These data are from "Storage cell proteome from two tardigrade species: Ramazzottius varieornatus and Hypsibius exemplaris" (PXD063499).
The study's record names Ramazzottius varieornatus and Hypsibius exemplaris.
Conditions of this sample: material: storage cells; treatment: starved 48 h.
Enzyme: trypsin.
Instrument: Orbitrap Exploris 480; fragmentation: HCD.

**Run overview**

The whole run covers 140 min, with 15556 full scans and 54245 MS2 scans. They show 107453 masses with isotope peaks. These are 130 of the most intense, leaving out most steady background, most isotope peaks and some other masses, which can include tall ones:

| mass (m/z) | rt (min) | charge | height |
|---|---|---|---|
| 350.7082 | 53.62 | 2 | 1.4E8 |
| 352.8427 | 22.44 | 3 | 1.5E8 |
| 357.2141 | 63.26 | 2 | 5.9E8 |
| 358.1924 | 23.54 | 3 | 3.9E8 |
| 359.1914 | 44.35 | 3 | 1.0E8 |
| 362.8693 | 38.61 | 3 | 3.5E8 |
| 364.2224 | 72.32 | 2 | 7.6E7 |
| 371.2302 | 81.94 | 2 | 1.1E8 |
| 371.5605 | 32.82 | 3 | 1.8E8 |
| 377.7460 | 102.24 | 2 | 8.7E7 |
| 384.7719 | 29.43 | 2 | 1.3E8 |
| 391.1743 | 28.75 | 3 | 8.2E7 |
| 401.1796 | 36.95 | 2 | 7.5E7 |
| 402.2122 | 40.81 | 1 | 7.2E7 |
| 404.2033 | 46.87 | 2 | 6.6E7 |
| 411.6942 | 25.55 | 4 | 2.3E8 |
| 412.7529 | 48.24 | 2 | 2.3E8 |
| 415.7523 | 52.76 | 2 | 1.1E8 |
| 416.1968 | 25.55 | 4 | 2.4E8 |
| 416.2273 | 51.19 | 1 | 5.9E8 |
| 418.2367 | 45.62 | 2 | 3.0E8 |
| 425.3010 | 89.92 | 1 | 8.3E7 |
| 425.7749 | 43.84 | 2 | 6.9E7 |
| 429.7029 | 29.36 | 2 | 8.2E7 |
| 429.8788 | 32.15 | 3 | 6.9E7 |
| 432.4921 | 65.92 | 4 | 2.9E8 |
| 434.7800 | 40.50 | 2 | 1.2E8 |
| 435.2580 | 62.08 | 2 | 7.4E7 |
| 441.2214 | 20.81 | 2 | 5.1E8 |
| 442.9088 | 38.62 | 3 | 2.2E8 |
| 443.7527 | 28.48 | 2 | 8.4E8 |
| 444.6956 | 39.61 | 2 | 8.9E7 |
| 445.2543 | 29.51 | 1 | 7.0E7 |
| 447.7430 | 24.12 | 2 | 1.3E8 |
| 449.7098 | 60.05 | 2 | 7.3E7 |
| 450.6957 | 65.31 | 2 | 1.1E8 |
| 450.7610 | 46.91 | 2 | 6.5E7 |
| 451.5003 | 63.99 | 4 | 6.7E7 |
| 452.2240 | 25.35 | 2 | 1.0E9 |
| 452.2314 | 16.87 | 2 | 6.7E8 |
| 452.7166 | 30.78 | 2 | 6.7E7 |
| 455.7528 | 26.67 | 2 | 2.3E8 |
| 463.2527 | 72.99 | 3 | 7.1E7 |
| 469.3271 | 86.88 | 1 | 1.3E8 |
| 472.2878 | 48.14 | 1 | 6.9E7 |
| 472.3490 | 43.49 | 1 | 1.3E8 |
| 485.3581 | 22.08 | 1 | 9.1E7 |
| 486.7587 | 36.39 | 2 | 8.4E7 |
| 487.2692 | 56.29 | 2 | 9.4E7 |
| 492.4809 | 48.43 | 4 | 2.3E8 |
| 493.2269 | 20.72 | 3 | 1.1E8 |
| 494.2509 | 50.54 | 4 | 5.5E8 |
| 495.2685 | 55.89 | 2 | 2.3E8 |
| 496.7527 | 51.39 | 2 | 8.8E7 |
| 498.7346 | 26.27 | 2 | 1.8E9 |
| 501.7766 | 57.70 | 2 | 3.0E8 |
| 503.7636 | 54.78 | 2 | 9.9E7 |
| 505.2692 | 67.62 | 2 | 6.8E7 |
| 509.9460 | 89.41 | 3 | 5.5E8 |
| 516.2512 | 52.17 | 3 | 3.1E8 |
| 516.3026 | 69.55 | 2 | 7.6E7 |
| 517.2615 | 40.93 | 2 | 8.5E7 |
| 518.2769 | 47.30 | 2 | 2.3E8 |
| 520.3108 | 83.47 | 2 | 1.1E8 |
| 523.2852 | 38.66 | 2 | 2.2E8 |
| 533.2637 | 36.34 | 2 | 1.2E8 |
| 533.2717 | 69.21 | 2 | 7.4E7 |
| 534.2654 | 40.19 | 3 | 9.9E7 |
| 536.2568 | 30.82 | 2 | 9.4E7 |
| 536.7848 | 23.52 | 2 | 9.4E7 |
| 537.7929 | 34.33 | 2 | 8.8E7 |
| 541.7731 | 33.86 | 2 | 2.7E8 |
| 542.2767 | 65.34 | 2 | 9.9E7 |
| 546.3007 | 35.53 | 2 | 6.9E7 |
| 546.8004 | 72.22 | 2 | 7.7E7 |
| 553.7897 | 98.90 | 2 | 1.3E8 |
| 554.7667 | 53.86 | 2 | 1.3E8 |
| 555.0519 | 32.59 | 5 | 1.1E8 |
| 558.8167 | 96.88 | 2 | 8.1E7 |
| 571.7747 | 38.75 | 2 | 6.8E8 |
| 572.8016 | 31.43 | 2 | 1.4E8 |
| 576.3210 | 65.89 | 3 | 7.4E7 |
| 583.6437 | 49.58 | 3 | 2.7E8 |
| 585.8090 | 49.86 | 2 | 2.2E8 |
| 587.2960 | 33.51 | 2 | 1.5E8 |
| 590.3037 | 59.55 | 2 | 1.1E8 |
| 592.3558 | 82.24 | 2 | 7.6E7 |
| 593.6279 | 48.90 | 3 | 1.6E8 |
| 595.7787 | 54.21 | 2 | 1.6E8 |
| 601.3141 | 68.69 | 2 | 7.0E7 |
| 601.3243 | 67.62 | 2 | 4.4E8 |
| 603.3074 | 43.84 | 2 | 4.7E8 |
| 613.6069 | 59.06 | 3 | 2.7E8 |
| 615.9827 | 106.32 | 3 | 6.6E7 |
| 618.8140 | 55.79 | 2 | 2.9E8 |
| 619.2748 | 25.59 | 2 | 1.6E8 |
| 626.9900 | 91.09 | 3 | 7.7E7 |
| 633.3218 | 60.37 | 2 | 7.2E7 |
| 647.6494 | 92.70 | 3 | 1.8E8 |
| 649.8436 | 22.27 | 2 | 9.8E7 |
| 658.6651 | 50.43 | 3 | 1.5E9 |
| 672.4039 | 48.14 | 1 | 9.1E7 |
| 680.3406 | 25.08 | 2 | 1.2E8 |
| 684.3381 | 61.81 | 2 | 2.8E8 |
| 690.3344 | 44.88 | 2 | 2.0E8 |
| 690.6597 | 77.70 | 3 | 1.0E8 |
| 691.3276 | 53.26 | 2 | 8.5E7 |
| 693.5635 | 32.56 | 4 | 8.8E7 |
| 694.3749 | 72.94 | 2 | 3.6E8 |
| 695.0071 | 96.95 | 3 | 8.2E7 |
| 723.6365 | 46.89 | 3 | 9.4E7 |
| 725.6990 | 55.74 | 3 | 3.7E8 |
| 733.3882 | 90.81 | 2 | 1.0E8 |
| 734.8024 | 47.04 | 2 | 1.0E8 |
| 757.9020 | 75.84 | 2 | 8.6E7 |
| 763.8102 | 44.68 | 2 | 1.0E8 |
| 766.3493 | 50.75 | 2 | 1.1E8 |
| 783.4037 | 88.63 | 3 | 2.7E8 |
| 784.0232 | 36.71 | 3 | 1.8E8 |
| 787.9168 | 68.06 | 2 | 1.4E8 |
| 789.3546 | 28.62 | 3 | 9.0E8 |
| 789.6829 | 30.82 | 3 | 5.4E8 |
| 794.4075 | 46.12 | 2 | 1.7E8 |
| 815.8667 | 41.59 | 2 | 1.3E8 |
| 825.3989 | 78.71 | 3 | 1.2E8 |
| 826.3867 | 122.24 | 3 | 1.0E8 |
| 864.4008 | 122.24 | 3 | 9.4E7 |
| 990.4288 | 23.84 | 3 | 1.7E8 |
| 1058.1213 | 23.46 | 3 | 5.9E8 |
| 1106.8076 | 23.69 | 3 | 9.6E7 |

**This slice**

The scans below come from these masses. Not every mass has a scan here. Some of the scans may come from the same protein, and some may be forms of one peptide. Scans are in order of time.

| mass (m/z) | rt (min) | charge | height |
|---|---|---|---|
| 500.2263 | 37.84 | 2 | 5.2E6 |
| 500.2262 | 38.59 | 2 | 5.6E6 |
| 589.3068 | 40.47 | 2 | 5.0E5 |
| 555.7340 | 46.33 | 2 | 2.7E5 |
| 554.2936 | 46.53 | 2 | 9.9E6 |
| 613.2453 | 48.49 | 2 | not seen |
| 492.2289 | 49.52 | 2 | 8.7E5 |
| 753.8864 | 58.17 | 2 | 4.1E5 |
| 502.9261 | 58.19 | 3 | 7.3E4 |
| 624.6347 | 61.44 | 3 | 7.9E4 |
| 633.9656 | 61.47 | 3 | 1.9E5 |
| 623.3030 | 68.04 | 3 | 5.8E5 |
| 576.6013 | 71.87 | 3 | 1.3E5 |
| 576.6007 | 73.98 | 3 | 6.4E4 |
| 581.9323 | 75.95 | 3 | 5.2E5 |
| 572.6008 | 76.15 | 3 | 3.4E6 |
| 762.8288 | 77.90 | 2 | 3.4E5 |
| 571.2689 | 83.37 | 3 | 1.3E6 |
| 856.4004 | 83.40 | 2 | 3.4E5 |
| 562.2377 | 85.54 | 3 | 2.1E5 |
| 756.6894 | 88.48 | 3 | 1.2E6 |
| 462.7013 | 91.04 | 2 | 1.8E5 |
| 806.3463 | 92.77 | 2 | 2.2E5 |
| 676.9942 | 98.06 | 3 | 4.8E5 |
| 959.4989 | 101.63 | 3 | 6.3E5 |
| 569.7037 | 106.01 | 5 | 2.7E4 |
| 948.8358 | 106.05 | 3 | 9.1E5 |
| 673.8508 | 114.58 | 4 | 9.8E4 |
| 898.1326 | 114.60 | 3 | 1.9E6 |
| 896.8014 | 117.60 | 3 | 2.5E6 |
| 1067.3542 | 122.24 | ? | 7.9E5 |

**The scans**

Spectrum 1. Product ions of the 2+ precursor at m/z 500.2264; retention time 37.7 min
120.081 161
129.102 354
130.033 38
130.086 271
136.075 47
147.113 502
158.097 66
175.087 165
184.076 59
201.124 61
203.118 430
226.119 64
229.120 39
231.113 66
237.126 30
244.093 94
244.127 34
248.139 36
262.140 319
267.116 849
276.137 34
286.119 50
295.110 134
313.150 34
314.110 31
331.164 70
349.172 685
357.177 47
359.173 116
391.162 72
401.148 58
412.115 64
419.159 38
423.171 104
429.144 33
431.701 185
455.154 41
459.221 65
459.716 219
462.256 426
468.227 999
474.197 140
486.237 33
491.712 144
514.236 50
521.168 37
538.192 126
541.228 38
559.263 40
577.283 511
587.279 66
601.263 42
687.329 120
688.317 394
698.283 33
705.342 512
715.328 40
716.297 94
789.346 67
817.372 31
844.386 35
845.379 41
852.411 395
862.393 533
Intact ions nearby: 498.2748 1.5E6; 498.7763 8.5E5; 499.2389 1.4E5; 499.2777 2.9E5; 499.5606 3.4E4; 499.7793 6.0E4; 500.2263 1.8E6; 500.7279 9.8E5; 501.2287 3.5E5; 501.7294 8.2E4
Hits:
- M(ox)FQDISDK (confidence 0.99)
Identified fragments:
120.08,Imm-F
129.10,y1-H2O
130.09,y1-NH3
147.11,y1
201.12,internal-IS
229.12,internal-DI
231.11,b2-CH4SO
244.09,internal-QD
244.13,y2-H2O
248.14,internal-FQ-CO
262.14,y2
267.12,a2
276.14,internal-FQ
295.11,b2
331.16,y3-H2O
349.17,y3
357.18,internal-QDI
359.17,b3-CH4SO
391.16,internal-FQD
423.17,b3
462.26,y4
468.23,prec-CH4SO++
474.20,b4-CH4SO
491.71,prec-NH3++
521.17,b4-NH3
538.19,b4
577.28,y5
587.28,b5-CH4SO
687.33,y6-H2O
688.32,y6-NH3
705.34,y6
789.35,b7-CH4SO
852.41,y7

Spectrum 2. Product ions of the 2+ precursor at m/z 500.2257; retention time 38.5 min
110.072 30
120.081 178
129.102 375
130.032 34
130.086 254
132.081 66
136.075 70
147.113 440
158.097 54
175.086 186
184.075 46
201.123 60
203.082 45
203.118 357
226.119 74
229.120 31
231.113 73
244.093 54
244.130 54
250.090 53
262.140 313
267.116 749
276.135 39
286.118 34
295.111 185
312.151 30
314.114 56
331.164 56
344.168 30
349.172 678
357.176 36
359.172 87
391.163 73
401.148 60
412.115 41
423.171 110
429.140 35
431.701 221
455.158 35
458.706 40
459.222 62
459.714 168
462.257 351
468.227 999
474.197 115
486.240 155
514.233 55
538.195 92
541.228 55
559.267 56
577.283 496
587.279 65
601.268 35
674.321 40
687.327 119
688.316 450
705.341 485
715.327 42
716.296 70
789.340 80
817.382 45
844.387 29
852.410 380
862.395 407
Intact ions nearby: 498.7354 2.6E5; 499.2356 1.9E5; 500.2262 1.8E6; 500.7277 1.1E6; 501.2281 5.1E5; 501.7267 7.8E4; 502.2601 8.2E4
The same precursor as scan 1. The peaks in common include scan 1's b4, y1, y2, y3, y4, y5, y6 and y7.
Hits:
- M(ox)FQDISDK (confidence 0.99)
Identified fragments:
120.08,Imm-F
129.10,y1-H2O
130.09,y1-NH3
147.11,y1
201.12,internal-IS
229.12,internal-DI
231.11,b2-CH4SO
244.09,internal-QD
244.13,y2-H2O
262.14,y2
267.12,a2
276.14,internal-FQ
295.11,b2
331.16,y3-H2O
344.17,y6-H2O++
349.17,y3
357.18,internal-QDI
359.17,b3-CH4SO
391.16,internal-FQD
423.17,b3
462.26,y4
468.23,prec-CH4SO++
474.20,b4-CH4SO
538.20,b4
559.27,y5-H2O
577.28,y5
587.28,b5-CH4SO
687.33,y6-H2O
688.32,y6-NH3
705.34,y6
789.34,b7-CH4SO
852.41,y7

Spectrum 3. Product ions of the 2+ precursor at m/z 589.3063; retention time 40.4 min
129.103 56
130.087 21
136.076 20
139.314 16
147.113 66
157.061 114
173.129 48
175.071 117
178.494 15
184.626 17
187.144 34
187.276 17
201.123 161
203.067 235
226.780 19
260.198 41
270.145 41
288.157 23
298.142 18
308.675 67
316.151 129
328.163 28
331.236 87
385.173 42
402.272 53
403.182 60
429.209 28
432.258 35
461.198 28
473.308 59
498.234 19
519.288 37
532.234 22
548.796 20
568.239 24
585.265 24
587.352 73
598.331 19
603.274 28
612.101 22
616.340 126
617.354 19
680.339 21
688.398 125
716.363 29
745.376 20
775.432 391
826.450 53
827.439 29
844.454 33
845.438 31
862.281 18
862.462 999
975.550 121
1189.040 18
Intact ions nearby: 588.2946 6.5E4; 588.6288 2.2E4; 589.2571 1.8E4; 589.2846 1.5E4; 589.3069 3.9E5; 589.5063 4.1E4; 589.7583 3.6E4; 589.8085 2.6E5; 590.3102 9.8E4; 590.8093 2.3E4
Hits:
- SDISSTNAAALK (confidence 0.99)
Identified fragments:
129.10,y1-H2O
130.09,y1-NH3
147.11,y1
173.13,internal-IS-CO
175.07,a2
201.12,internal-IS
203.07,b2
260.20,y2
288.16,a3
298.14,b3-H2O
316.15,b3
328.16,internal-NAAA
331.24,y3
385.17,b4-H2O
402.27,y4
403.18,b4
473.31,y5
587.35,y6
688.40,y7
775.43,y8
844.45,y9-H2O
845.44,y9-NH3
862.46,y9
975.55,y10

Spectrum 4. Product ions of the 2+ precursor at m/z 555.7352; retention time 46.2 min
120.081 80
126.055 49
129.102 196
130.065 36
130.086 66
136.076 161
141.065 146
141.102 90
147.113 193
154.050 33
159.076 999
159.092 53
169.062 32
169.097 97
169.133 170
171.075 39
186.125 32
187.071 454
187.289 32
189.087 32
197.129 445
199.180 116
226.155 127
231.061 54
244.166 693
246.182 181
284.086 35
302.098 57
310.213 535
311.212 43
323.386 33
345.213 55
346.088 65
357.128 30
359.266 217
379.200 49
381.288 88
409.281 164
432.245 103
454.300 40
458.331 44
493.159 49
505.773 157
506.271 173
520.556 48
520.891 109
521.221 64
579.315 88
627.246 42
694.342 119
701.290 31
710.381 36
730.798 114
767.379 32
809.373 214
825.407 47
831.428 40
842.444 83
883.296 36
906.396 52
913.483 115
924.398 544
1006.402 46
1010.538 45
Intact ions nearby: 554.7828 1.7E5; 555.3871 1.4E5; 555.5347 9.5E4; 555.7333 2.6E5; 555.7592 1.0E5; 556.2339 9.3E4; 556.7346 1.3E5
Hits:
- DADDDFSTPK (confidence 0.99)
Identified fragments:
120.08,Imm-F
129.10,y1-H2O
130.09,y1-NH3
147.11,y1
159.08,a2
169.06,b2-H2O
171.08,internal-ST-H2O
187.07,b2
189.09,internal-ST
226.16,y2-H2O
231.06,internal-DD
244.17,y2
284.09,b3-H2O
302.10,b3
345.21,y3
346.09,internal-DDD
432.25,y4
493.16,internal-DDDF
579.32,y5
694.34,y6
809.37,y7
924.40,y8

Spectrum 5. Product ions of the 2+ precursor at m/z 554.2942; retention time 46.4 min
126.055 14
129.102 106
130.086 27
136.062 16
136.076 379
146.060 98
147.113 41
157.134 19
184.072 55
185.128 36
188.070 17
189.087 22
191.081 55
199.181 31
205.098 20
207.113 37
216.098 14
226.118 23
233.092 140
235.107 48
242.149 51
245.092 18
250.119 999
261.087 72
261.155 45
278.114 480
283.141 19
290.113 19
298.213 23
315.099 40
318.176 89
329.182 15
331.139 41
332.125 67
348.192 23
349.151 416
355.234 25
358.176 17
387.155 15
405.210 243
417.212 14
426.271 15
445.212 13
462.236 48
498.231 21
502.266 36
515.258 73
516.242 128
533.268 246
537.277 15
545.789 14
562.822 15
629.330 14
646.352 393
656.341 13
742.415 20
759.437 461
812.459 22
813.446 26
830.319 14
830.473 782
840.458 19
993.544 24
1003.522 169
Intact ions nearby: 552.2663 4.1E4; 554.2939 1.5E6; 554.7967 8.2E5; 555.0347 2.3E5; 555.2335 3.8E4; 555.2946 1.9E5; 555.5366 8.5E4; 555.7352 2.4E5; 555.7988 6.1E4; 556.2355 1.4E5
Hits:
- NYALIQSGNK (confidence 0.99)
Identified fragments:
129.10,y1-H2O
130.09,y1-NH3
136.08,Imm-Y
147.11,y1
157.13,internal-AL-CO
185.13,internal-AL
207.11,internal-YA-CO
216.10,internal-QS
235.11,internal-YA
242.15,internal-IQ
250.12,a2
261.09,b2-NH3
261.16,y2
278.11,b2
298.21,internal-ALI
318.18,y3
329.18,internal-IQS
331.14,b3-H2O
332.13,b3-NH3
348.19,internal-YAL
349.15,b3
355.23,internal-LIQ
405.21,y4
426.27,internal-ALIQ
445.21,b4-NH3
462.24,b4
515.26,y5-H2O
516.24,y5-NH3
533.27,y5
629.33,y6-NH3
646.35,y6
742.42,y7-NH3
759.44,y7
812.46,y8-H2O
813.45,y8-NH3
830.47,y8
993.54,y9

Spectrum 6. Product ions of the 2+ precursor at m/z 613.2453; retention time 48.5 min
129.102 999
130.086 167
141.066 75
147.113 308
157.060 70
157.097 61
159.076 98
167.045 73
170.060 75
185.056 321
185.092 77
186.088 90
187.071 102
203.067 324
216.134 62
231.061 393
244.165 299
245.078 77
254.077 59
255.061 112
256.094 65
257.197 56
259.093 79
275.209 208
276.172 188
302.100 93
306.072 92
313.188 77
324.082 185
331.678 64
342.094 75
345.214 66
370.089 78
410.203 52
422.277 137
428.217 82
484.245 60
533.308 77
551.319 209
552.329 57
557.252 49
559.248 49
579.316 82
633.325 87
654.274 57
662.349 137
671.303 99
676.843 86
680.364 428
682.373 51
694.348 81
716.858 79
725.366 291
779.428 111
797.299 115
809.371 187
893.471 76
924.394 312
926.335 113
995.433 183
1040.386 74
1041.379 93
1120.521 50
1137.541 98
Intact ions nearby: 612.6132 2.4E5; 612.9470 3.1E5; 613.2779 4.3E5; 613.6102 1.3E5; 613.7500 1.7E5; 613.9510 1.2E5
Relative to scan 4, this peptide measures about 115.02 Da heavier. The peaks in common include that scan's y1, y2, y3, y5, y6, y7 and y8. Shifted by that mass: scan 4's b2 to 302.10 (b3 here).
Hits:
- DDADDDFSTPK (confidence 0.99)
Identified fragments:
129.10,y1-H2O
130.09,y1-NH3
147.11,y1
203.07,a2
231.06,b2
244.17,y2
302.10,b3
345.21,y3
579.32,y5
694.35,y6
809.37,y7
924.39,y8
995.43,y9

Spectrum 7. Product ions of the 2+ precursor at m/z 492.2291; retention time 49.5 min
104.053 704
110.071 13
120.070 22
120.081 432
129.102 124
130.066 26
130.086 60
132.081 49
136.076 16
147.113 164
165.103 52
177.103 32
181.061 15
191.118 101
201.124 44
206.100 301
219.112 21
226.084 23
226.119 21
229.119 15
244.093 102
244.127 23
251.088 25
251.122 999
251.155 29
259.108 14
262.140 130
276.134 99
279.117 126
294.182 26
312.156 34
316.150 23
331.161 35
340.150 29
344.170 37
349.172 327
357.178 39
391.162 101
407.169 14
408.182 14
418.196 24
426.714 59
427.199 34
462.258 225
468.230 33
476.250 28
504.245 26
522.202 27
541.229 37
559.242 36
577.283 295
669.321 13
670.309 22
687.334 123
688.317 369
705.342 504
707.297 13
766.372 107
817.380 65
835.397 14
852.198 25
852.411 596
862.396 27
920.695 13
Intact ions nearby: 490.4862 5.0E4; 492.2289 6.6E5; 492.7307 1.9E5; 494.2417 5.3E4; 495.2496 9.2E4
Relative to scan 2, the neutral mass is about 15.99 Da lighter. Recurring here: scan 2's y1, y2, y3, y4, y5, y6 and y7. Moved by the same mass: that scan's b2 to 279.12, b4 to 522.20.
Hits:
- MFQDISDK (confidence 0.99)
Identified fragments:
104.05,Imm-M
120.08,Imm-F
129.10,y1-H2O
130.09,y1-NH3
147.11,y1
201.12,internal-IS
229.12,internal-DI
244.09,internal-QD
244.13,y2-H2O
251.12,a2
262.14,y2
276.13,internal-FQ
279.12,b2
316.15,internal-DIS
331.16,y3-H2O
344.17,y6-H2O++
349.17,y3
357.18,internal-QDI
391.16,internal-FQD
418.20,y7-NH3++
426.71,y7++
462.26,y4
504.25,internal-FQDI
522.20,b4
577.28,y5
687.33,y6-H2O
688.32,y6-NH3
705.34,y6
852.41,y7

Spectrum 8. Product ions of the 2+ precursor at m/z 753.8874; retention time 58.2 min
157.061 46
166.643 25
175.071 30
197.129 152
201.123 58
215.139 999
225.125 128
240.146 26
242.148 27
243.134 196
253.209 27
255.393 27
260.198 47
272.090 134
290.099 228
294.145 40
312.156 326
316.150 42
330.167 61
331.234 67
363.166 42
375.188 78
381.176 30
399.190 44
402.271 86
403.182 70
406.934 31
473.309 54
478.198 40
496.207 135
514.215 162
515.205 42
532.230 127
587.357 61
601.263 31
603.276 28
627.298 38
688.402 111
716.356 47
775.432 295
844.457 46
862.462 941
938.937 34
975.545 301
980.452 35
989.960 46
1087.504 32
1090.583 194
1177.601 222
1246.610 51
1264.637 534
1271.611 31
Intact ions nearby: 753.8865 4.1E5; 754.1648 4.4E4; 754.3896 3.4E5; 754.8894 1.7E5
Against scan 3, the neutral mass is about 329.16 Da heavier. Shared peaks include that scan's y3, y4, y5, y6, y7, y8, y9 and y10. Moved by the same mass: scan 3's b2 to 532.23 (b5 here).
Hits:
- EISSDISSTNAAALK (confidence 0.99)
Identified fragments:
157.06,internal-SS-H2O
175.07,internal-SS
201.12,internal-IS
215.14,a2
225.13,b2-H2O
243.13,b2
260.20,y2
272.09,internal-SSD-H2O
290.10,internal-SSD
312.16,b3-H2O
316.15,internal-SDI
330.17,b3
331.23,y3
399.19,b4-H2O
402.27,y4
403.18,internal-ISSD
473.31,y5
514.22,b5-H2O
532.23,b5
587.36,y6
627.30,b6-H2O
688.40,y7
775.43,y8
844.46,y9-H2O
862.46,y9
975.55,y10
1087.50,b11-H2O
1090.58,y11
1177.60,y12
1264.64,y13

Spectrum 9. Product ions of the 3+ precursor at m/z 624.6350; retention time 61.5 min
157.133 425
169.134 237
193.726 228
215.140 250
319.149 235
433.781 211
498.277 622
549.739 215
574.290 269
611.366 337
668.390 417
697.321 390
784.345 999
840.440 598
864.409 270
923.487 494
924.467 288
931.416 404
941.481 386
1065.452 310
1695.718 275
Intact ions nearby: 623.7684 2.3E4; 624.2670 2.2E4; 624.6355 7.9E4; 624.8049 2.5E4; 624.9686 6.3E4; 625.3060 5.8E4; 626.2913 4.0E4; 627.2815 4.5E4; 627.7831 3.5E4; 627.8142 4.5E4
Hits:
- RNVQLGGDTFSSSDW(kyn)AK (confidence 0.35)
Identified fragments:
498.28,b4
611.37,b5
668.39,b6
697.32,y6
784.35,y7
840.44,b8
923.49,b9-H2O
924.47,b9-NH3
931.42,y8
941.48,b9

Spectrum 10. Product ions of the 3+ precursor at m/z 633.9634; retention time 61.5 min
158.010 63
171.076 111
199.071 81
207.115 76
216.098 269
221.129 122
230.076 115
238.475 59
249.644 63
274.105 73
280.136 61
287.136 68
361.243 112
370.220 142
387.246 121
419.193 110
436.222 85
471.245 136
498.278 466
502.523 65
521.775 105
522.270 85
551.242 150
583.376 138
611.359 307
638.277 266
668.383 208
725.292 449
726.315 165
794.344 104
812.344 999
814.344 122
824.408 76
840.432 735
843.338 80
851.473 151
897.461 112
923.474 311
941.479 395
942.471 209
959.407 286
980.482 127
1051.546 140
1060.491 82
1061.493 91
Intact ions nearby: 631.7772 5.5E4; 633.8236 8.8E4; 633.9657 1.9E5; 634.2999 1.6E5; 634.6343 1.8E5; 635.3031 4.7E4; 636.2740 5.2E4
Hits:
- RNVQLGGDTFSSSDW(diox)AK (confidence 0.90)
Identified fragments:
230.08,internal-GGD
249.64,b4++
274.11,internal-GDT
370.22,b3
419.19,y3-NH3
436.22,y3
471.25,b9++
498.28,b4
551.24,y4
611.36,b5
638.28,y5
668.38,b6
812.34,y7
840.43,b8
923.47,b9-H2O
941.48,b9
959.41,y8

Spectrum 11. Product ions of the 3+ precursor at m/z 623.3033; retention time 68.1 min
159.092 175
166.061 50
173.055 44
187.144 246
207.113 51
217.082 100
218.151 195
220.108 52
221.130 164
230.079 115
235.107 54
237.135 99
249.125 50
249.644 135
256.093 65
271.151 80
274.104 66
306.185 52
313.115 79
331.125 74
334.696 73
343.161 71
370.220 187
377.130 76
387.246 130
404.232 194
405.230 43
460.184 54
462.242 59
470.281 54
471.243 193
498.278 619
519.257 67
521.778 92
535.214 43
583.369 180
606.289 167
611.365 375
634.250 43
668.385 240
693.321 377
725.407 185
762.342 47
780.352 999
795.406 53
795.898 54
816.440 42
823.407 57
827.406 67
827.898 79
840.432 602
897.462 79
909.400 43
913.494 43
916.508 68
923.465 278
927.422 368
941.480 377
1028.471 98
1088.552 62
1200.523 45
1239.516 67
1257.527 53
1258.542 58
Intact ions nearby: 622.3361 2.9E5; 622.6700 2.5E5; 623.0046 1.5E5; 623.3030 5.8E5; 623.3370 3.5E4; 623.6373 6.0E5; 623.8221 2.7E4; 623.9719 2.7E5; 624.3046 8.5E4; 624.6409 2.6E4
Against scan 10, the neutral mass is about 31.98 Da lighter. Recurring here: scan 10's b3, b4, b4++, b5, b6, b8, b9 and b9++. Moved by the same mass: that scan's y3 to 404.23, y4 to 519.26, y5 to 606.29, y7 to 780.35, y8 to 927.42.
Hits:
- RNVQLGGDTFSSSDWAK (confidence 0.99)
Identified fragments:
159.09,Imm-W
173.06,internal-GD
207.11,internal-FS-CO
217.08,internal-DT
218.15,y2
221.13,internal-TF-CO
230.08,internal-GGD
235.11,internal-FS
249.13,internal-TF
249.64,b4++
256.09,internal-GDT-H2O
271.15,b2
274.10,internal-GDT
306.19,b5++
331.13,internal-GGDT
334.70,b6++
343.16,internal-LGGD
370.22,b3
377.13,internal-SSSD
404.23,y3
460.18,internal-SDWA
462.24,b9-H2O++
470.28,a4
471.24,b9++
498.28,b4
519.26,y4
583.37,a5
606.29,y5
611.37,b5
668.39,b6
693.32,y6
725.41,b7
762.34,y7-H2O
780.35,y7
823.41,b8-NH3
840.43,b8
923.47,b9-H2O
927.42,y8
941.48,b9
1028.47,y9
1088.55,b10
1200.52,y11

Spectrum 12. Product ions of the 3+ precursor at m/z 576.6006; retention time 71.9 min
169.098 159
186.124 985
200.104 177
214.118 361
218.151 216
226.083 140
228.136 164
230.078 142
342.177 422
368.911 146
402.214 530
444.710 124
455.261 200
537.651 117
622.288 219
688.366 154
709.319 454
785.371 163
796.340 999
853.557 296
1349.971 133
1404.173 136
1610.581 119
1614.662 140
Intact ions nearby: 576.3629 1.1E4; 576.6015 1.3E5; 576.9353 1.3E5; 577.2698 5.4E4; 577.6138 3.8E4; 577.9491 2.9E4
Hits:
- NVQLGGDTFSSSDW(ox)AK (confidence 0.70)
Identified fragments:
186.12,a2
214.12,b2
218.15,y2
228.14,internal-VQ
230.08,internal-GGD
342.18,b3
402.21,y3-H2O
455.26,b4
622.29,y5
709.32,y6
785.37,b8
796.34,y7

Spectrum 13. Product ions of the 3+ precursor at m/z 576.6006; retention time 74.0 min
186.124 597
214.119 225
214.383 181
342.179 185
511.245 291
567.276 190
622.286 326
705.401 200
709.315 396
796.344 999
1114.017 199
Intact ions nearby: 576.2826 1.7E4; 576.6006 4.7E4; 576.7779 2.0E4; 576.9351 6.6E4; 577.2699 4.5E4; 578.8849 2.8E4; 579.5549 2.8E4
Hits:
- NVQLGGDTFSSSDW(ox)AK (confidence 0.35)
Identified fragments:
186.12,a2
214.12,b2
342.18,b3
622.29,y5
709.32,y6
796.34,y7

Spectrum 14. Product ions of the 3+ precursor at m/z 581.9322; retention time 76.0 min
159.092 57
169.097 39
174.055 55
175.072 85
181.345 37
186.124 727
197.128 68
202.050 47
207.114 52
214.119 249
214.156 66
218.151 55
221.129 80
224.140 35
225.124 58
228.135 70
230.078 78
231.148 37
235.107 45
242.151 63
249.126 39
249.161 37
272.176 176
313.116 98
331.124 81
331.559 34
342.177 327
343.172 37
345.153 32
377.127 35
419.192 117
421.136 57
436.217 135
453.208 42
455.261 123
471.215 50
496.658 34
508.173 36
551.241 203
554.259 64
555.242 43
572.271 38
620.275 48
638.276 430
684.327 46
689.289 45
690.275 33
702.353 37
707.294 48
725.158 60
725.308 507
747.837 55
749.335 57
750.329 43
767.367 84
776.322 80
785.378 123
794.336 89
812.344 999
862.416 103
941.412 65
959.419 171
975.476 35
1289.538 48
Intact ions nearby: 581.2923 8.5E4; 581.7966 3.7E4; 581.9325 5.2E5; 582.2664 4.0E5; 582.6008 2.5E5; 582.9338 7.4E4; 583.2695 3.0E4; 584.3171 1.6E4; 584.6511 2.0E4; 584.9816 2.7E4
Compared with scan 10, this peptide measures about 156.09 Da lighter. The peaks in common include scan 10's y3, y4, y5, y7 and y8. Moved by the same mass: that scan's b4 to 342.18 (b3 here), b5 to 455.26 (b4 here), b8 to 684.33 (b7 here), b9 to 785.38 (b8 here).
Hits:
- NVQLGGDTFSSSDW(diox)AK (confidence 0.90)
Identified fragments:
159.09,Imm-W
175.07,internal-SS
186.12,a2
207.11,internal-FS-CO
214.12,b2
214.16,internal-QL-CO
218.15,y2
228.14,internal-VQ
230.08,internal-GGD
235.11,internal-FS
242.15,internal-QL
331.12,internal-GGDT
342.18,b3
419.19,y3-NH3
421.14,internal-SDW(diox)
436.22,y3
455.26,b4
551.24,y4
620.28,y5-H2O
638.28,y5
684.33,b7
707.29,y6-H2O
725.31,y6
767.37,b8-H2O
785.38,b8
794.34,y7-H2O
812.34,y7
941.41,y8-H2O
959.42,y8
1289.54,y12

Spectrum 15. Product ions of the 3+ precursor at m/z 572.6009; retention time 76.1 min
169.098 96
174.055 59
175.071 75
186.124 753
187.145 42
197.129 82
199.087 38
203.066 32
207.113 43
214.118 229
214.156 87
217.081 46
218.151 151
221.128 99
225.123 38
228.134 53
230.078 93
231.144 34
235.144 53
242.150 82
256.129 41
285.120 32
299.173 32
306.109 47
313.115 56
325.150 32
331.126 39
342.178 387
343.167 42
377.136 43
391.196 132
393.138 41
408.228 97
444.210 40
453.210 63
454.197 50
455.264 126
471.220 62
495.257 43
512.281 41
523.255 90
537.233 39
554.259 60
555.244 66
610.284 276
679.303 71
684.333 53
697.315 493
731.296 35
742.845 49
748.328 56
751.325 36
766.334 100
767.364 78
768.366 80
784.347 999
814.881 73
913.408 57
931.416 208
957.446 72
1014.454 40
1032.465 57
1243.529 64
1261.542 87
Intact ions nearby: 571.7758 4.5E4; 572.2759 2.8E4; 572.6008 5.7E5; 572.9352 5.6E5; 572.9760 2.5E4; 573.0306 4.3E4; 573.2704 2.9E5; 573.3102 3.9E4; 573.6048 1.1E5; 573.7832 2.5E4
Compared with scan 14, the neutral mass is about 27.99 Da lighter. Recurring here: that scan's b2, b3, b4, b7 and y2. Shifted by that mass: scan 14's y3 to 408.23, y4 to 523.26, y5 to 610.28, y6 to 697.32, y7 to 784.35.
Hits:
- NVQLGGDTFSSSDW(kyn)AK (confidence 0.90)
Identified fragments:
175.07,internal-SS
186.12,a2
203.07,internal-SD
214.12,b2
214.16,internal-QL-CO
217.08,internal-DT
218.15,y2
228.13,internal-VQ
230.08,internal-GGD
242.15,internal-QL
299.17,internal-QLG
306.11,internal-DW(kyn)
325.15,b3-NH3
331.13,internal-GGDT
342.18,b3
391.20,y3-NH3
408.23,y3
455.26,b4
495.26,b5-NH3
512.28,b5
523.26,y4
610.28,y5
679.30,y6-H2O
684.33,b7
697.32,y6
742.85,y14-H2O++
766.33,y7-H2O
767.36,b8-H2O
784.35,y7
913.41,y8-H2O
931.42,y8
1014.45,y9-H2O
1032.47,y9
1243.53,y12-H2O
1261.54,y12

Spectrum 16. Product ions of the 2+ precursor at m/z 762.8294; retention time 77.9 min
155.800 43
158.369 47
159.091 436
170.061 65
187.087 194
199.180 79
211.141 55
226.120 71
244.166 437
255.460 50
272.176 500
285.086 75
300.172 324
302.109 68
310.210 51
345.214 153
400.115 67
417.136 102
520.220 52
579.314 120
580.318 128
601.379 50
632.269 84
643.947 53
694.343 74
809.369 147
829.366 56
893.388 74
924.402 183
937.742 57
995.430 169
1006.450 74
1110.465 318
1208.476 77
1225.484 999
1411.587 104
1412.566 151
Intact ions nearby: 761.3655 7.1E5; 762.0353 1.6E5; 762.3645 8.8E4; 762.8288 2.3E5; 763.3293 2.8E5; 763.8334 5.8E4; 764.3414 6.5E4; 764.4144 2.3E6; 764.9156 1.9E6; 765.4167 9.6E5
Compared with scan 6, the neutral mass is about 299.17 Da heavier. Recurring here: that scan's y2, y3, y5, y6, y7, y8 and y9.
Hits:
- IWDDADDDFSTPK (confidence 0.99)
Identified fragments:
159.09,Imm-W
244.17,y2
272.18,a2
300.17,b2
345.21,y3
579.31,y5
694.34,y6
809.37,y7
924.40,y8
995.43,y9
1110.47,y10
1225.48,y11

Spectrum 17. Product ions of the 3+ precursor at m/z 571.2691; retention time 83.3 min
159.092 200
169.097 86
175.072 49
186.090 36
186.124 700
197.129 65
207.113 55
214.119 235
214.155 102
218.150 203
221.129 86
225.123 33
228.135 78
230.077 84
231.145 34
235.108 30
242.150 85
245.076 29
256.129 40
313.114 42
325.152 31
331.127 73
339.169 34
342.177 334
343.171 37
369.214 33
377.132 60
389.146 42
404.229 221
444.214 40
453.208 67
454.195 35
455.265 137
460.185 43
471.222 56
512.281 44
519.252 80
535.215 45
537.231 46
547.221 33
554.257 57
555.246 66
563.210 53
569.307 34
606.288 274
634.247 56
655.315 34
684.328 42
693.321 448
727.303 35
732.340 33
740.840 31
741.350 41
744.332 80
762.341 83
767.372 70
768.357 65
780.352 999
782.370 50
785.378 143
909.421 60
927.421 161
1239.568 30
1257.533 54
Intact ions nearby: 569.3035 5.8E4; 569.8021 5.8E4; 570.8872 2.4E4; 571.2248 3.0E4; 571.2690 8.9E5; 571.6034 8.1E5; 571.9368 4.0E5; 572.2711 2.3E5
Relative to scan 15, the neutral mass is about 4.00 Da lighter. Recurring here: that scan's b2, b3, b4, b5, b7 and y2. Moved by the same mass: that scan's y3 to 404.23, y4 to 519.25, y5 to 606.29, y6 to 693.32, y7 to 780.35.
Hits:
- NVQLGGDTFSSSDWAK (confidence 0.99)
Identified fragments:
159.09,Imm-W
175.07,internal-SS
186.12,a2
207.11,internal-FS-CO
214.12,b2
214.16,internal-QL-CO
218.15,y2
228.14,internal-VQ
230.08,internal-GGD
235.11,internal-FS
242.15,internal-QL
325.15,b3-NH3
331.13,internal-GGDT
342.18,b3
377.13,internal-SSSD
389.15,internal-SDW
404.23,y3
455.27,b4
460.19,internal-SDWA
512.28,b5
519.25,y4
569.31,b6
606.29,y5
684.33,b7
693.32,y6
740.84,y14-H2O++
762.34,y7-H2O
767.37,b8-H2O
768.36,b8-NH3
780.35,y7
785.38,b8
927.42,y8
1257.53,y12

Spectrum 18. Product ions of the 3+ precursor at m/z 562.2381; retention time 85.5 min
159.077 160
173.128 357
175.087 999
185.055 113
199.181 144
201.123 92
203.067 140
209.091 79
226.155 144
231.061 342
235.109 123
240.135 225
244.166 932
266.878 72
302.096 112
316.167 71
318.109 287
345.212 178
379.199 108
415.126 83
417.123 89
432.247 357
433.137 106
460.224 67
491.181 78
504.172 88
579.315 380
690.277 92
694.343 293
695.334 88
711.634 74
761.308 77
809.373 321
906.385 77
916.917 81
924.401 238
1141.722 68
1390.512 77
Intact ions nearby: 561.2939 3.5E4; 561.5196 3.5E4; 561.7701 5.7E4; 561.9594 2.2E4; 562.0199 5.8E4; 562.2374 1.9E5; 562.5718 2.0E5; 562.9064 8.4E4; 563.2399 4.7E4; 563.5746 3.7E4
Relative to scan 16, this peptide measures about 160.05 Da heavier. The peaks in common include that scan's y2, y3, y5, y6, y7 and y8. Shifted by that mass: scan 16's b2 to 460.22 (b4 here).
Hits:
- GSIW(ox)DDADDDFSTPK (confidence 0.75)
Identified fragments:
173.13,internal-SI-CO
201.12,internal-SI
203.07,internal-DD-CO
226.16,y2-H2O
231.06,internal-DD
235.11,internal-FS
240.14,b3-H2O
244.17,y2
302.10,internal-DDA
316.17,internal-IW(ox)
318.11,internal-W(ox)D
345.21,y3
432.25,y4
433.14,internal-W(ox)DD
460.22,b4
504.17,internal-W(ox)DDA
579.32,y5
690.28,b6
694.34,y6
761.31,b7
809.37,y7
906.39,y8-H2O
924.40,y8

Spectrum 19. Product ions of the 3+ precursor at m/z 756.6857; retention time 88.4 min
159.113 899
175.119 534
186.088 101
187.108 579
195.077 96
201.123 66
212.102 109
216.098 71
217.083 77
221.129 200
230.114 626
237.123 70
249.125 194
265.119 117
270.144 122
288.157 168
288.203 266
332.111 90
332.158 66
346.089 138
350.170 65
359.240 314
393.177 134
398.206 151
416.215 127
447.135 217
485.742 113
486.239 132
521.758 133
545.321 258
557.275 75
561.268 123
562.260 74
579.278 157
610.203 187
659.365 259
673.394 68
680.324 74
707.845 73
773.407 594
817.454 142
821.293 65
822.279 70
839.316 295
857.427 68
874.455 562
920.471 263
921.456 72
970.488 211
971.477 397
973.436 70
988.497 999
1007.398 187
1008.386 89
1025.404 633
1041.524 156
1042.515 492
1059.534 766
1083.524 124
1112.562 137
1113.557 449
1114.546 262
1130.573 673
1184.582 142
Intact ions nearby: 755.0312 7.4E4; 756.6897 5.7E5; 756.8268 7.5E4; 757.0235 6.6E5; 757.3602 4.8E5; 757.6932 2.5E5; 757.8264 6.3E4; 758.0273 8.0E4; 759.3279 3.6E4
Hits:
- SVTQYTDDDIAANTNNWAIR (confidence 0.99)
Identified fragments:
159.11,a2
175.12,y1
186.09,internal-AN
187.11,b2
201.12,internal-VT
212.10,internal-TQ-H2O
216.10,internal-NT
217.08,internal-TD
230.11,internal-TQ
237.12,internal-YT-CO
265.12,internal-YT
270.14,b3-H2O
288.16,b3
288.20,y2
332.11,internal-TDD
346.09,internal-DDD
359.24,y3
393.18,internal-TQY
398.21,b4-H2O
416.22,b4
447.14,internal-TDDD
485.74,y8-H2O++
486.24,y8-NH3++
521.76,y9-NH3++
545.32,y4
557.28,y10-NH3++
561.27,b5-H2O
579.28,b5
659.37,y5
680.32,b6
773.41,y6
857.43,y7-NH3
874.46,y7
970.49,y8-H2O
971.48,y8-NH3
988.50,y8
1007.40,b9-H2O
1008.39,b9-NH3
1025.40,b9
1041.52,y9-H2O
1042.52,y9-NH3
1059.53,y9
1112.56,y10-H2O
1130.57,y10

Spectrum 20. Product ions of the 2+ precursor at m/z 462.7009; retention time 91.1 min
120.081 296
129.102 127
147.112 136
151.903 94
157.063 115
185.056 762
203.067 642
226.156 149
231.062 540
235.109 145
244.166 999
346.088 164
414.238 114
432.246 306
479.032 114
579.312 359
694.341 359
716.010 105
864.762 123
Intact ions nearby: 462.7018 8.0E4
Against scan 4, the neutral mass is about 186.07 Da lighter. Recurring here: that scan's y1, y2, y4, y5 and y6.
Hits:
- DDDFSTPK (confidence 0.99)
Identified fragments:
120.08,Imm-F
129.10,y1-H2O
147.11,y1
203.07,a2
226.16,y2-H2O
231.06,b2
235.11,internal-FS
244.17,y2
346.09,b3
414.24,y4-H2O
432.25,y4
579.31,y5
694.34,y6

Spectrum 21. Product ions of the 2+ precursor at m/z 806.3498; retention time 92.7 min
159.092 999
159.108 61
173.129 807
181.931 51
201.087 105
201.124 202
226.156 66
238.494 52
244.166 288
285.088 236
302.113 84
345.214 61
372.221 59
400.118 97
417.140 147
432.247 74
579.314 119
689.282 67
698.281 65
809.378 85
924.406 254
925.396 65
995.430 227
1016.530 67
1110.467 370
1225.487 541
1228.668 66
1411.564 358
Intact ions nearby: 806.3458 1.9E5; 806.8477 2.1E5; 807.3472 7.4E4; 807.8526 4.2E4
Compared with scan 16, the neutral mass is about 87.04 Da heavier. Recurring here: scan 16's y2, y3, y5, y7, y8, y9, y10 and y11.
Hits:
- SIWDDADDDFSTPK (confidence 0.90)
Identified fragments:
159.09,Imm-W
173.13,a2
201.12,b2
226.16,y2-H2O
244.17,y2
302.11,internal-WD
345.21,y3
417.14,internal-WDD
432.25,y4
579.31,y5
809.38,y7
924.41,y8
995.43,y9
1110.47,y10
1225.49,y11
1411.56,y12

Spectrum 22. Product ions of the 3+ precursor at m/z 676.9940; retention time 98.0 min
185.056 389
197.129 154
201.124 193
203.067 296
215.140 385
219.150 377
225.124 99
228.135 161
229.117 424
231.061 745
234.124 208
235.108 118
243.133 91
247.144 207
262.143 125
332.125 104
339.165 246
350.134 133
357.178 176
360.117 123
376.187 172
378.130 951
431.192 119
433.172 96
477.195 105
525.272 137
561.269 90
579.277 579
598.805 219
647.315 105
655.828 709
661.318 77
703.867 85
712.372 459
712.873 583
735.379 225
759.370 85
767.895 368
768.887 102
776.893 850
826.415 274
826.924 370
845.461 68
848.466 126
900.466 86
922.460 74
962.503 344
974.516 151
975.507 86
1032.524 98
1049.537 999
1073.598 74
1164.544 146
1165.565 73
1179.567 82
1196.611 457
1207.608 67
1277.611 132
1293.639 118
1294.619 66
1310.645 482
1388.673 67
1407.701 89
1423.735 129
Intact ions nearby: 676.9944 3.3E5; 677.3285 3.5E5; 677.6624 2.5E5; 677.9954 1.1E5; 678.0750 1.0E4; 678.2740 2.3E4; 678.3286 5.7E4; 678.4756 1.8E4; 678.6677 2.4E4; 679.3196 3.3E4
Hits:
- DDFVEINFSNLRPGYDK (confidence 0.99)
Identified fragments:
201.12,internal-VE-CO
203.07,a2
215.14,internal-EI-CO
219.15,internal-FV-CO
225.12,internal-EI-H2O
228.14,internal-IN
229.12,internal-VE
231.06,b2
235.11,internal-FS
243.13,internal-EI
247.14,internal-FV
262.14,y2
339.17,internal-EIN-H2O
350.13,a3
357.18,internal-EIN
360.12,b3-H2O
376.19,internal-FVE
378.13,b3
433.17,internal-PGYD
477.20,b4
525.27,y9++
561.27,y5-H2O
579.28,y5
598.81,y10++
647.32,y11-NH3++
655.83,y11++
703.87,y12-NH3++
712.37,y12++
712.87,y12++ isotope
735.38,y6
767.90,y13-H2O++
776.89,y13++
826.42,y14++
826.92,y14++ isotope
848.47,y7
962.50,y8
1032.52,y9-NH3
1049.54,y9
1179.57,y10-NH3
1196.61,y10
1293.64,y11-NH3
1310.65,y11
1423.74,y12

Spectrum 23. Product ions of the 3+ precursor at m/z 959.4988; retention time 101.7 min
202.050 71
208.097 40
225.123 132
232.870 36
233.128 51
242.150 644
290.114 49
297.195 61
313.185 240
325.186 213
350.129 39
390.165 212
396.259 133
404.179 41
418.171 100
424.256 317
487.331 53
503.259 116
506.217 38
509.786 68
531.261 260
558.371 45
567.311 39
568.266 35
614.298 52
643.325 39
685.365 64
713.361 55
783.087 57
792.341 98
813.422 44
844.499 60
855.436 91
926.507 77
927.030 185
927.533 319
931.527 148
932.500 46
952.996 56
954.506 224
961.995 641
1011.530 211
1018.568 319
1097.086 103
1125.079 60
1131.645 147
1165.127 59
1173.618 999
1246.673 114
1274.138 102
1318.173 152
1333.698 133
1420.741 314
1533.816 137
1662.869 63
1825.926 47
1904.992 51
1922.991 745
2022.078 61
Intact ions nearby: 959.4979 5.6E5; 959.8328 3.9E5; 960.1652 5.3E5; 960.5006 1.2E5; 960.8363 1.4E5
Hits:
- IQAW(diox)PGGIVPYEISSDISSTNAAALKR (confidence 0.90)
Identified fragments:
225.12,b2-NH3
242.15,b2
290.11,internal-AW(diox)
313.19,b3
325.19,internal-PGGI
390.17,internal-PYE
418.17,internal-QAW(diox)
424.26,internal-PGGIV
487.33,y4
503.26,a4
509.79,y10++
531.26,b4
558.37,y5
844.50,y8
855.44,b8
926.51,a9
931.53,y9
953.00,y18-H2O++
954.51,b9
962.00,y18++
1011.53,y19++
1018.57,y10
1125.08,y22++
1131.65,y11
1173.62,y23++
1246.67,y12
1274.14,y24-NH3++
1318.17,y25++
1333.70,y13
1420.74,y14
1533.82,y15
1662.87,y16
1825.93,y17
1904.99,y18-H2O
1922.99,y18

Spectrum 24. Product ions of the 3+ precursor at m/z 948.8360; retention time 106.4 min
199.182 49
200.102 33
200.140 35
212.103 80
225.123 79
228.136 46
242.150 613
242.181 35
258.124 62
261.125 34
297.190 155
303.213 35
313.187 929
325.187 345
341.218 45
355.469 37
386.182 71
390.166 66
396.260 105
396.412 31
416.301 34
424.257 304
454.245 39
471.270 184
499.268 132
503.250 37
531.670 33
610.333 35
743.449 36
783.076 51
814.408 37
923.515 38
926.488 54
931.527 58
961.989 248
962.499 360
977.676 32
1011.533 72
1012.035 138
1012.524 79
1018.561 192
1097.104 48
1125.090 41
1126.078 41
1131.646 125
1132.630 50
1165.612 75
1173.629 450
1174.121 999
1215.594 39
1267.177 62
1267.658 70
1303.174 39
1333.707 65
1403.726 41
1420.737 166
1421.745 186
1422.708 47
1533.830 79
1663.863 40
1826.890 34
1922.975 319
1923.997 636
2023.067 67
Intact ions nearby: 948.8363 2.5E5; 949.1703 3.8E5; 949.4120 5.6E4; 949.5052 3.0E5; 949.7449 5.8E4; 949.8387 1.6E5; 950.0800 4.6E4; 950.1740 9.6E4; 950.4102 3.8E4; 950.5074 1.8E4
Relative to scan 23, the neutral mass is about 31.99 Da lighter. Recurring here: scan 23's y13, y14, y15, y18, y18++, y19++, y22++ and y23++. Shifted by that mass: that scan's b4 to 499.27.
Hits:
- IQAWPGGIVPYEISSDISSTNAAALKR (confidence 0.99)
Identified fragments:
200.10,internal-QA
200.14,y3-NH3++
212.10,internal-PGG
225.12,b2-NH3
228.14,internal-GGI
242.15,b2
258.12,internal-AW
261.13,internal-PY
303.21,y2
313.19,b3
325.19,internal-PGGI
386.18,internal-QAW
390.17,internal-PYE
416.30,y3
424.26,internal-PGGIV
471.27,a4
499.27,b4
503.25,internal-PYEI
743.45,y7
931.53,y9
961.99,y18++
962.50,y18++ isotope
1011.53,y19++
1012.04,y19++ isotope
1018.56,y10
1125.09,y22++
1131.65,y11
1165.61,b11-NH3
1173.63,y23++
1174.12,y23++ isotope
1333.71,y13
1403.73,y14-NH3
1420.74,y14
1421.75,y14 isotope
1533.83,y15
1922.98,y18

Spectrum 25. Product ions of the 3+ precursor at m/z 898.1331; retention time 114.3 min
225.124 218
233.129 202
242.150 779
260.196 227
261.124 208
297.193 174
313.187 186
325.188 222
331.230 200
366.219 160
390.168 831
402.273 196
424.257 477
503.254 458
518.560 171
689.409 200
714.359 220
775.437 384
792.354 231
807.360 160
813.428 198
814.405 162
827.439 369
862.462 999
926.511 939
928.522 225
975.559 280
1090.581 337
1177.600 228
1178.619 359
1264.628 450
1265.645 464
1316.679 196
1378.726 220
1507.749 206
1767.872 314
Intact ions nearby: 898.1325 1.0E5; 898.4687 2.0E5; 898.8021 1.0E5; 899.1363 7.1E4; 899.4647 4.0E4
Against scan 8, this peptide measures about 1185.62 Da heavier. Shared peaks include scan 8's y3, y4, y8, y9, y10, y11, y12 and y13.
Hits:
- IQAW(kyn)PGGIVPYEISSDISSTNAAALK (confidence 0.90)
Identified fragments:
225.12,b2-NH3
233.13,internal-PY-CO
242.15,b2
260.20,y2
261.12,internal-PY
313.19,b3
325.19,internal-PGGI
331.23,y3
390.17,internal-PYE
402.27,y4
424.26,internal-PGGIV
503.25,b4
714.36,b7
775.44,y8
827.44,b8
862.46,y9
926.51,b9
975.56,y10
1090.58,y11
1177.60,y12
1264.63,y13

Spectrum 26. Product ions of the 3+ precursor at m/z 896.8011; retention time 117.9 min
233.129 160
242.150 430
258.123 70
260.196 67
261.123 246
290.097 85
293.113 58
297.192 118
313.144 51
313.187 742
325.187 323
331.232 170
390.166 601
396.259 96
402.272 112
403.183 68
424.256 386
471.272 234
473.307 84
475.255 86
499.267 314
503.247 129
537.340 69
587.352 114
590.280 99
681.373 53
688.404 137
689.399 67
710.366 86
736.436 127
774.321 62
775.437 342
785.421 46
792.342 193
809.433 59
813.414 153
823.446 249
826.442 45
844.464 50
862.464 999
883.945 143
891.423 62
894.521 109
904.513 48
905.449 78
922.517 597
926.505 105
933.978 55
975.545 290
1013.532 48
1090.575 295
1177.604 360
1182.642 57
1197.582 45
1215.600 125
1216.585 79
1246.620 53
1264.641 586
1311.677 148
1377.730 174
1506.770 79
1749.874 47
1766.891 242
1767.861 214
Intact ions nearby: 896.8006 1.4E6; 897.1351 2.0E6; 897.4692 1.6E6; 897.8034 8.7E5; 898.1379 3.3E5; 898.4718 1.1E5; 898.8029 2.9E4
Relative to scan 25, the neutral mass is about 4.00 Da lighter. Recurring here: scan 25's y3, y4, y8, y9, y10, y11, y12 and y13. Moved by the same mass: that scan's b4 to 499.27, b7 to 710.37, b8 to 823.45, b9 to 922.52.
Hits:
- IQAWPGGIVPYEISSDISSTNAAALK (confidence 0.99)
Identified fragments:
233.13,internal-PY-CO
242.15,b2
258.12,internal-AW
260.20,y2
261.12,internal-PY
290.10,internal-SSD
293.11,internal-YE
313.19,b3
325.19,internal-PGGI
331.23,y3
390.17,internal-PYE
402.27,y4
403.18,internal-ISSD
424.26,internal-PGGIV
471.27,a4
473.31,y5
499.27,b4
503.25,internal-PYEI
587.35,y6
590.28,internal-PYEIS
688.40,y7
710.37,b7
775.44,y8
823.45,b8
844.46,y9-H2O
862.46,y9
883.95,y17++
894.52,a9
904.51,b9-H2O
922.52,b9
975.55,y10
1090.58,y11
1177.60,y12
1182.64,b11
1215.60,y24-NH3++
1246.62,y13-H2O
1264.64,y13
1311.68,b12
1377.73,y14
1506.77,y15
1749.87,y17-NH3
1766.89,y17

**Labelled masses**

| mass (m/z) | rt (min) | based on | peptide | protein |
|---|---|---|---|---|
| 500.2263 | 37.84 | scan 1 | M(ox)FQDISDK | Metalloendopeptidase (A0A1D1UYF1) |
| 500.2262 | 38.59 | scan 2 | M(ox)FQDISDK | Metalloendopeptidase (A0A1D1UYF1) |
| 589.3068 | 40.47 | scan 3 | SDISSTNAAALK | Metalloendopeptidase (A0A1D1UYF1) |
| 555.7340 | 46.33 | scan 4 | DADDDFSTPK | Metalloendopeptidase (A0A1D1UYF1) |
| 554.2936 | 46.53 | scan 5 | NYALIQSGNK | Metalloendopeptidase (A0A1D1UYF1) |
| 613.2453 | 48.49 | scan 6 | DDADDDFSTPK | Metalloendopeptidase (A0A1D1UYF1) |
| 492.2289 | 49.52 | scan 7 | MFQDISDK | Metalloendopeptidase (A0A1D1UYF1) |
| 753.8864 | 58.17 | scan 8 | EISSDISSTNAAALK | Metalloendopeptidase (A0A1D1UYF1) |
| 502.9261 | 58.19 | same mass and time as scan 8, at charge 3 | EISSDISSTNAAALK | Metalloendopeptidase (A0A1D1UYF1) |
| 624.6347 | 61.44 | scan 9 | RNVQLGGDTFSSSDW(kyn)AK (only a guess) | Metalloendopeptidase (A0A1D1UYF1), if the peptide is right |
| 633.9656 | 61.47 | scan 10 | RNVQLGGDTFSSSDW(diox)AK | Metalloendopeptidase (A0A1D1UYF1) |
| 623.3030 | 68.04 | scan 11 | RNVQLGGDTFSSSDWAK | Metalloendopeptidase (A0A1D1UYF1) |
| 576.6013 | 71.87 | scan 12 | NVQLGGDTFSSSDW(ox)AK (uncertain) | Metalloendopeptidase (A0A1D1UYF1), if the peptide is right |
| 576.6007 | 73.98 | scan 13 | NVQLGGDTFSSSDW(ox)AK (only a guess) | Metalloendopeptidase (A0A1D1UYF1), if the peptide is right |
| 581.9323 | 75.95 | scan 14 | NVQLGGDTFSSSDW(diox)AK | Metalloendopeptidase (A0A1D1UYF1) |
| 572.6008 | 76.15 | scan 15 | NVQLGGDTFSSSDW(kyn)AK | Metalloendopeptidase (A0A1D1UYF1) |
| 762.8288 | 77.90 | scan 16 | IWDDADDDFSTPK | Metalloendopeptidase (A0A1D1UYF1) |
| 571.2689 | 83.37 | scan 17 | NVQLGGDTFSSSDWAK | Metalloendopeptidase (A0A1D1UYF1) |
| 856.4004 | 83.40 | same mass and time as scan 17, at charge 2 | NVQLGGDTFSSSDWAK | Metalloendopeptidase (A0A1D1UYF1) |
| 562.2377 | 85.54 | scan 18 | GSIW(ox)DDADDDFSTPK (uncertain) | Metalloendopeptidase (A0A1D1UYF1), if the peptide is right |
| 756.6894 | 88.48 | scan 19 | SVTQYTDDDIAANTNNWAIR | Metalloendopeptidase (A0A1D1UYF1) |
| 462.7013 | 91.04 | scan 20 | DDDFSTPK | Metalloendopeptidase (A0A1D1UYF1) |
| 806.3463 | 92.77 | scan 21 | SIWDDADDDFSTPK | Metalloendopeptidase (A0A1D1UYF1) |
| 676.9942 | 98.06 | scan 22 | DDFVEINFSNLRPGYDK | Metalloendopeptidase (A0A1D1UYF1) |
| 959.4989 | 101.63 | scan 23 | IQAW(diox)PGGIVPYEISSDISSTNAAALKR | Metalloendopeptidase (A0A1D1UYF1) |
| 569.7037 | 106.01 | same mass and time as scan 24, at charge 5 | IQAWPGGIVPYEISSDISSTNAAALKR | Metalloendopeptidase (A0A1D1UYF1) |
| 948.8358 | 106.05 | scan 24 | IQAWPGGIVPYEISSDISSTNAAALKR | Metalloendopeptidase (A0A1D1UYF1) |
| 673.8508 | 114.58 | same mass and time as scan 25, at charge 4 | IQAW(kyn)PGGIVPYEISSDISSTNAAALK | Metalloendopeptidase (A0A1D1UYF1) |
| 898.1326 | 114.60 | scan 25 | IQAW(kyn)PGGIVPYEISSDISSTNAAALK | Metalloendopeptidase (A0A1D1UYF1) |
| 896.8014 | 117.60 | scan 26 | IQAWPGGIVPYEISSDISSTNAAALK | Metalloendopeptidase (A0A1D1UYF1) |
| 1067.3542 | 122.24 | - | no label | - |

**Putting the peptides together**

- Scans 1, 2, 3, 4, 5, 6, 7, 8, 10, 11, 14, 15, 16, 17, 19, 20, 21, 22, 23, 24, 25 and 26: 15 peptides of Metalloendopeptidase (RvY_04440-1, A0A1D1UYF1). These scans cover residues 56-104, 118-127, 192-208, 231-250 and 255-271 of its 285 residues. Scans 9, 12, 13 and 18 may belong here too.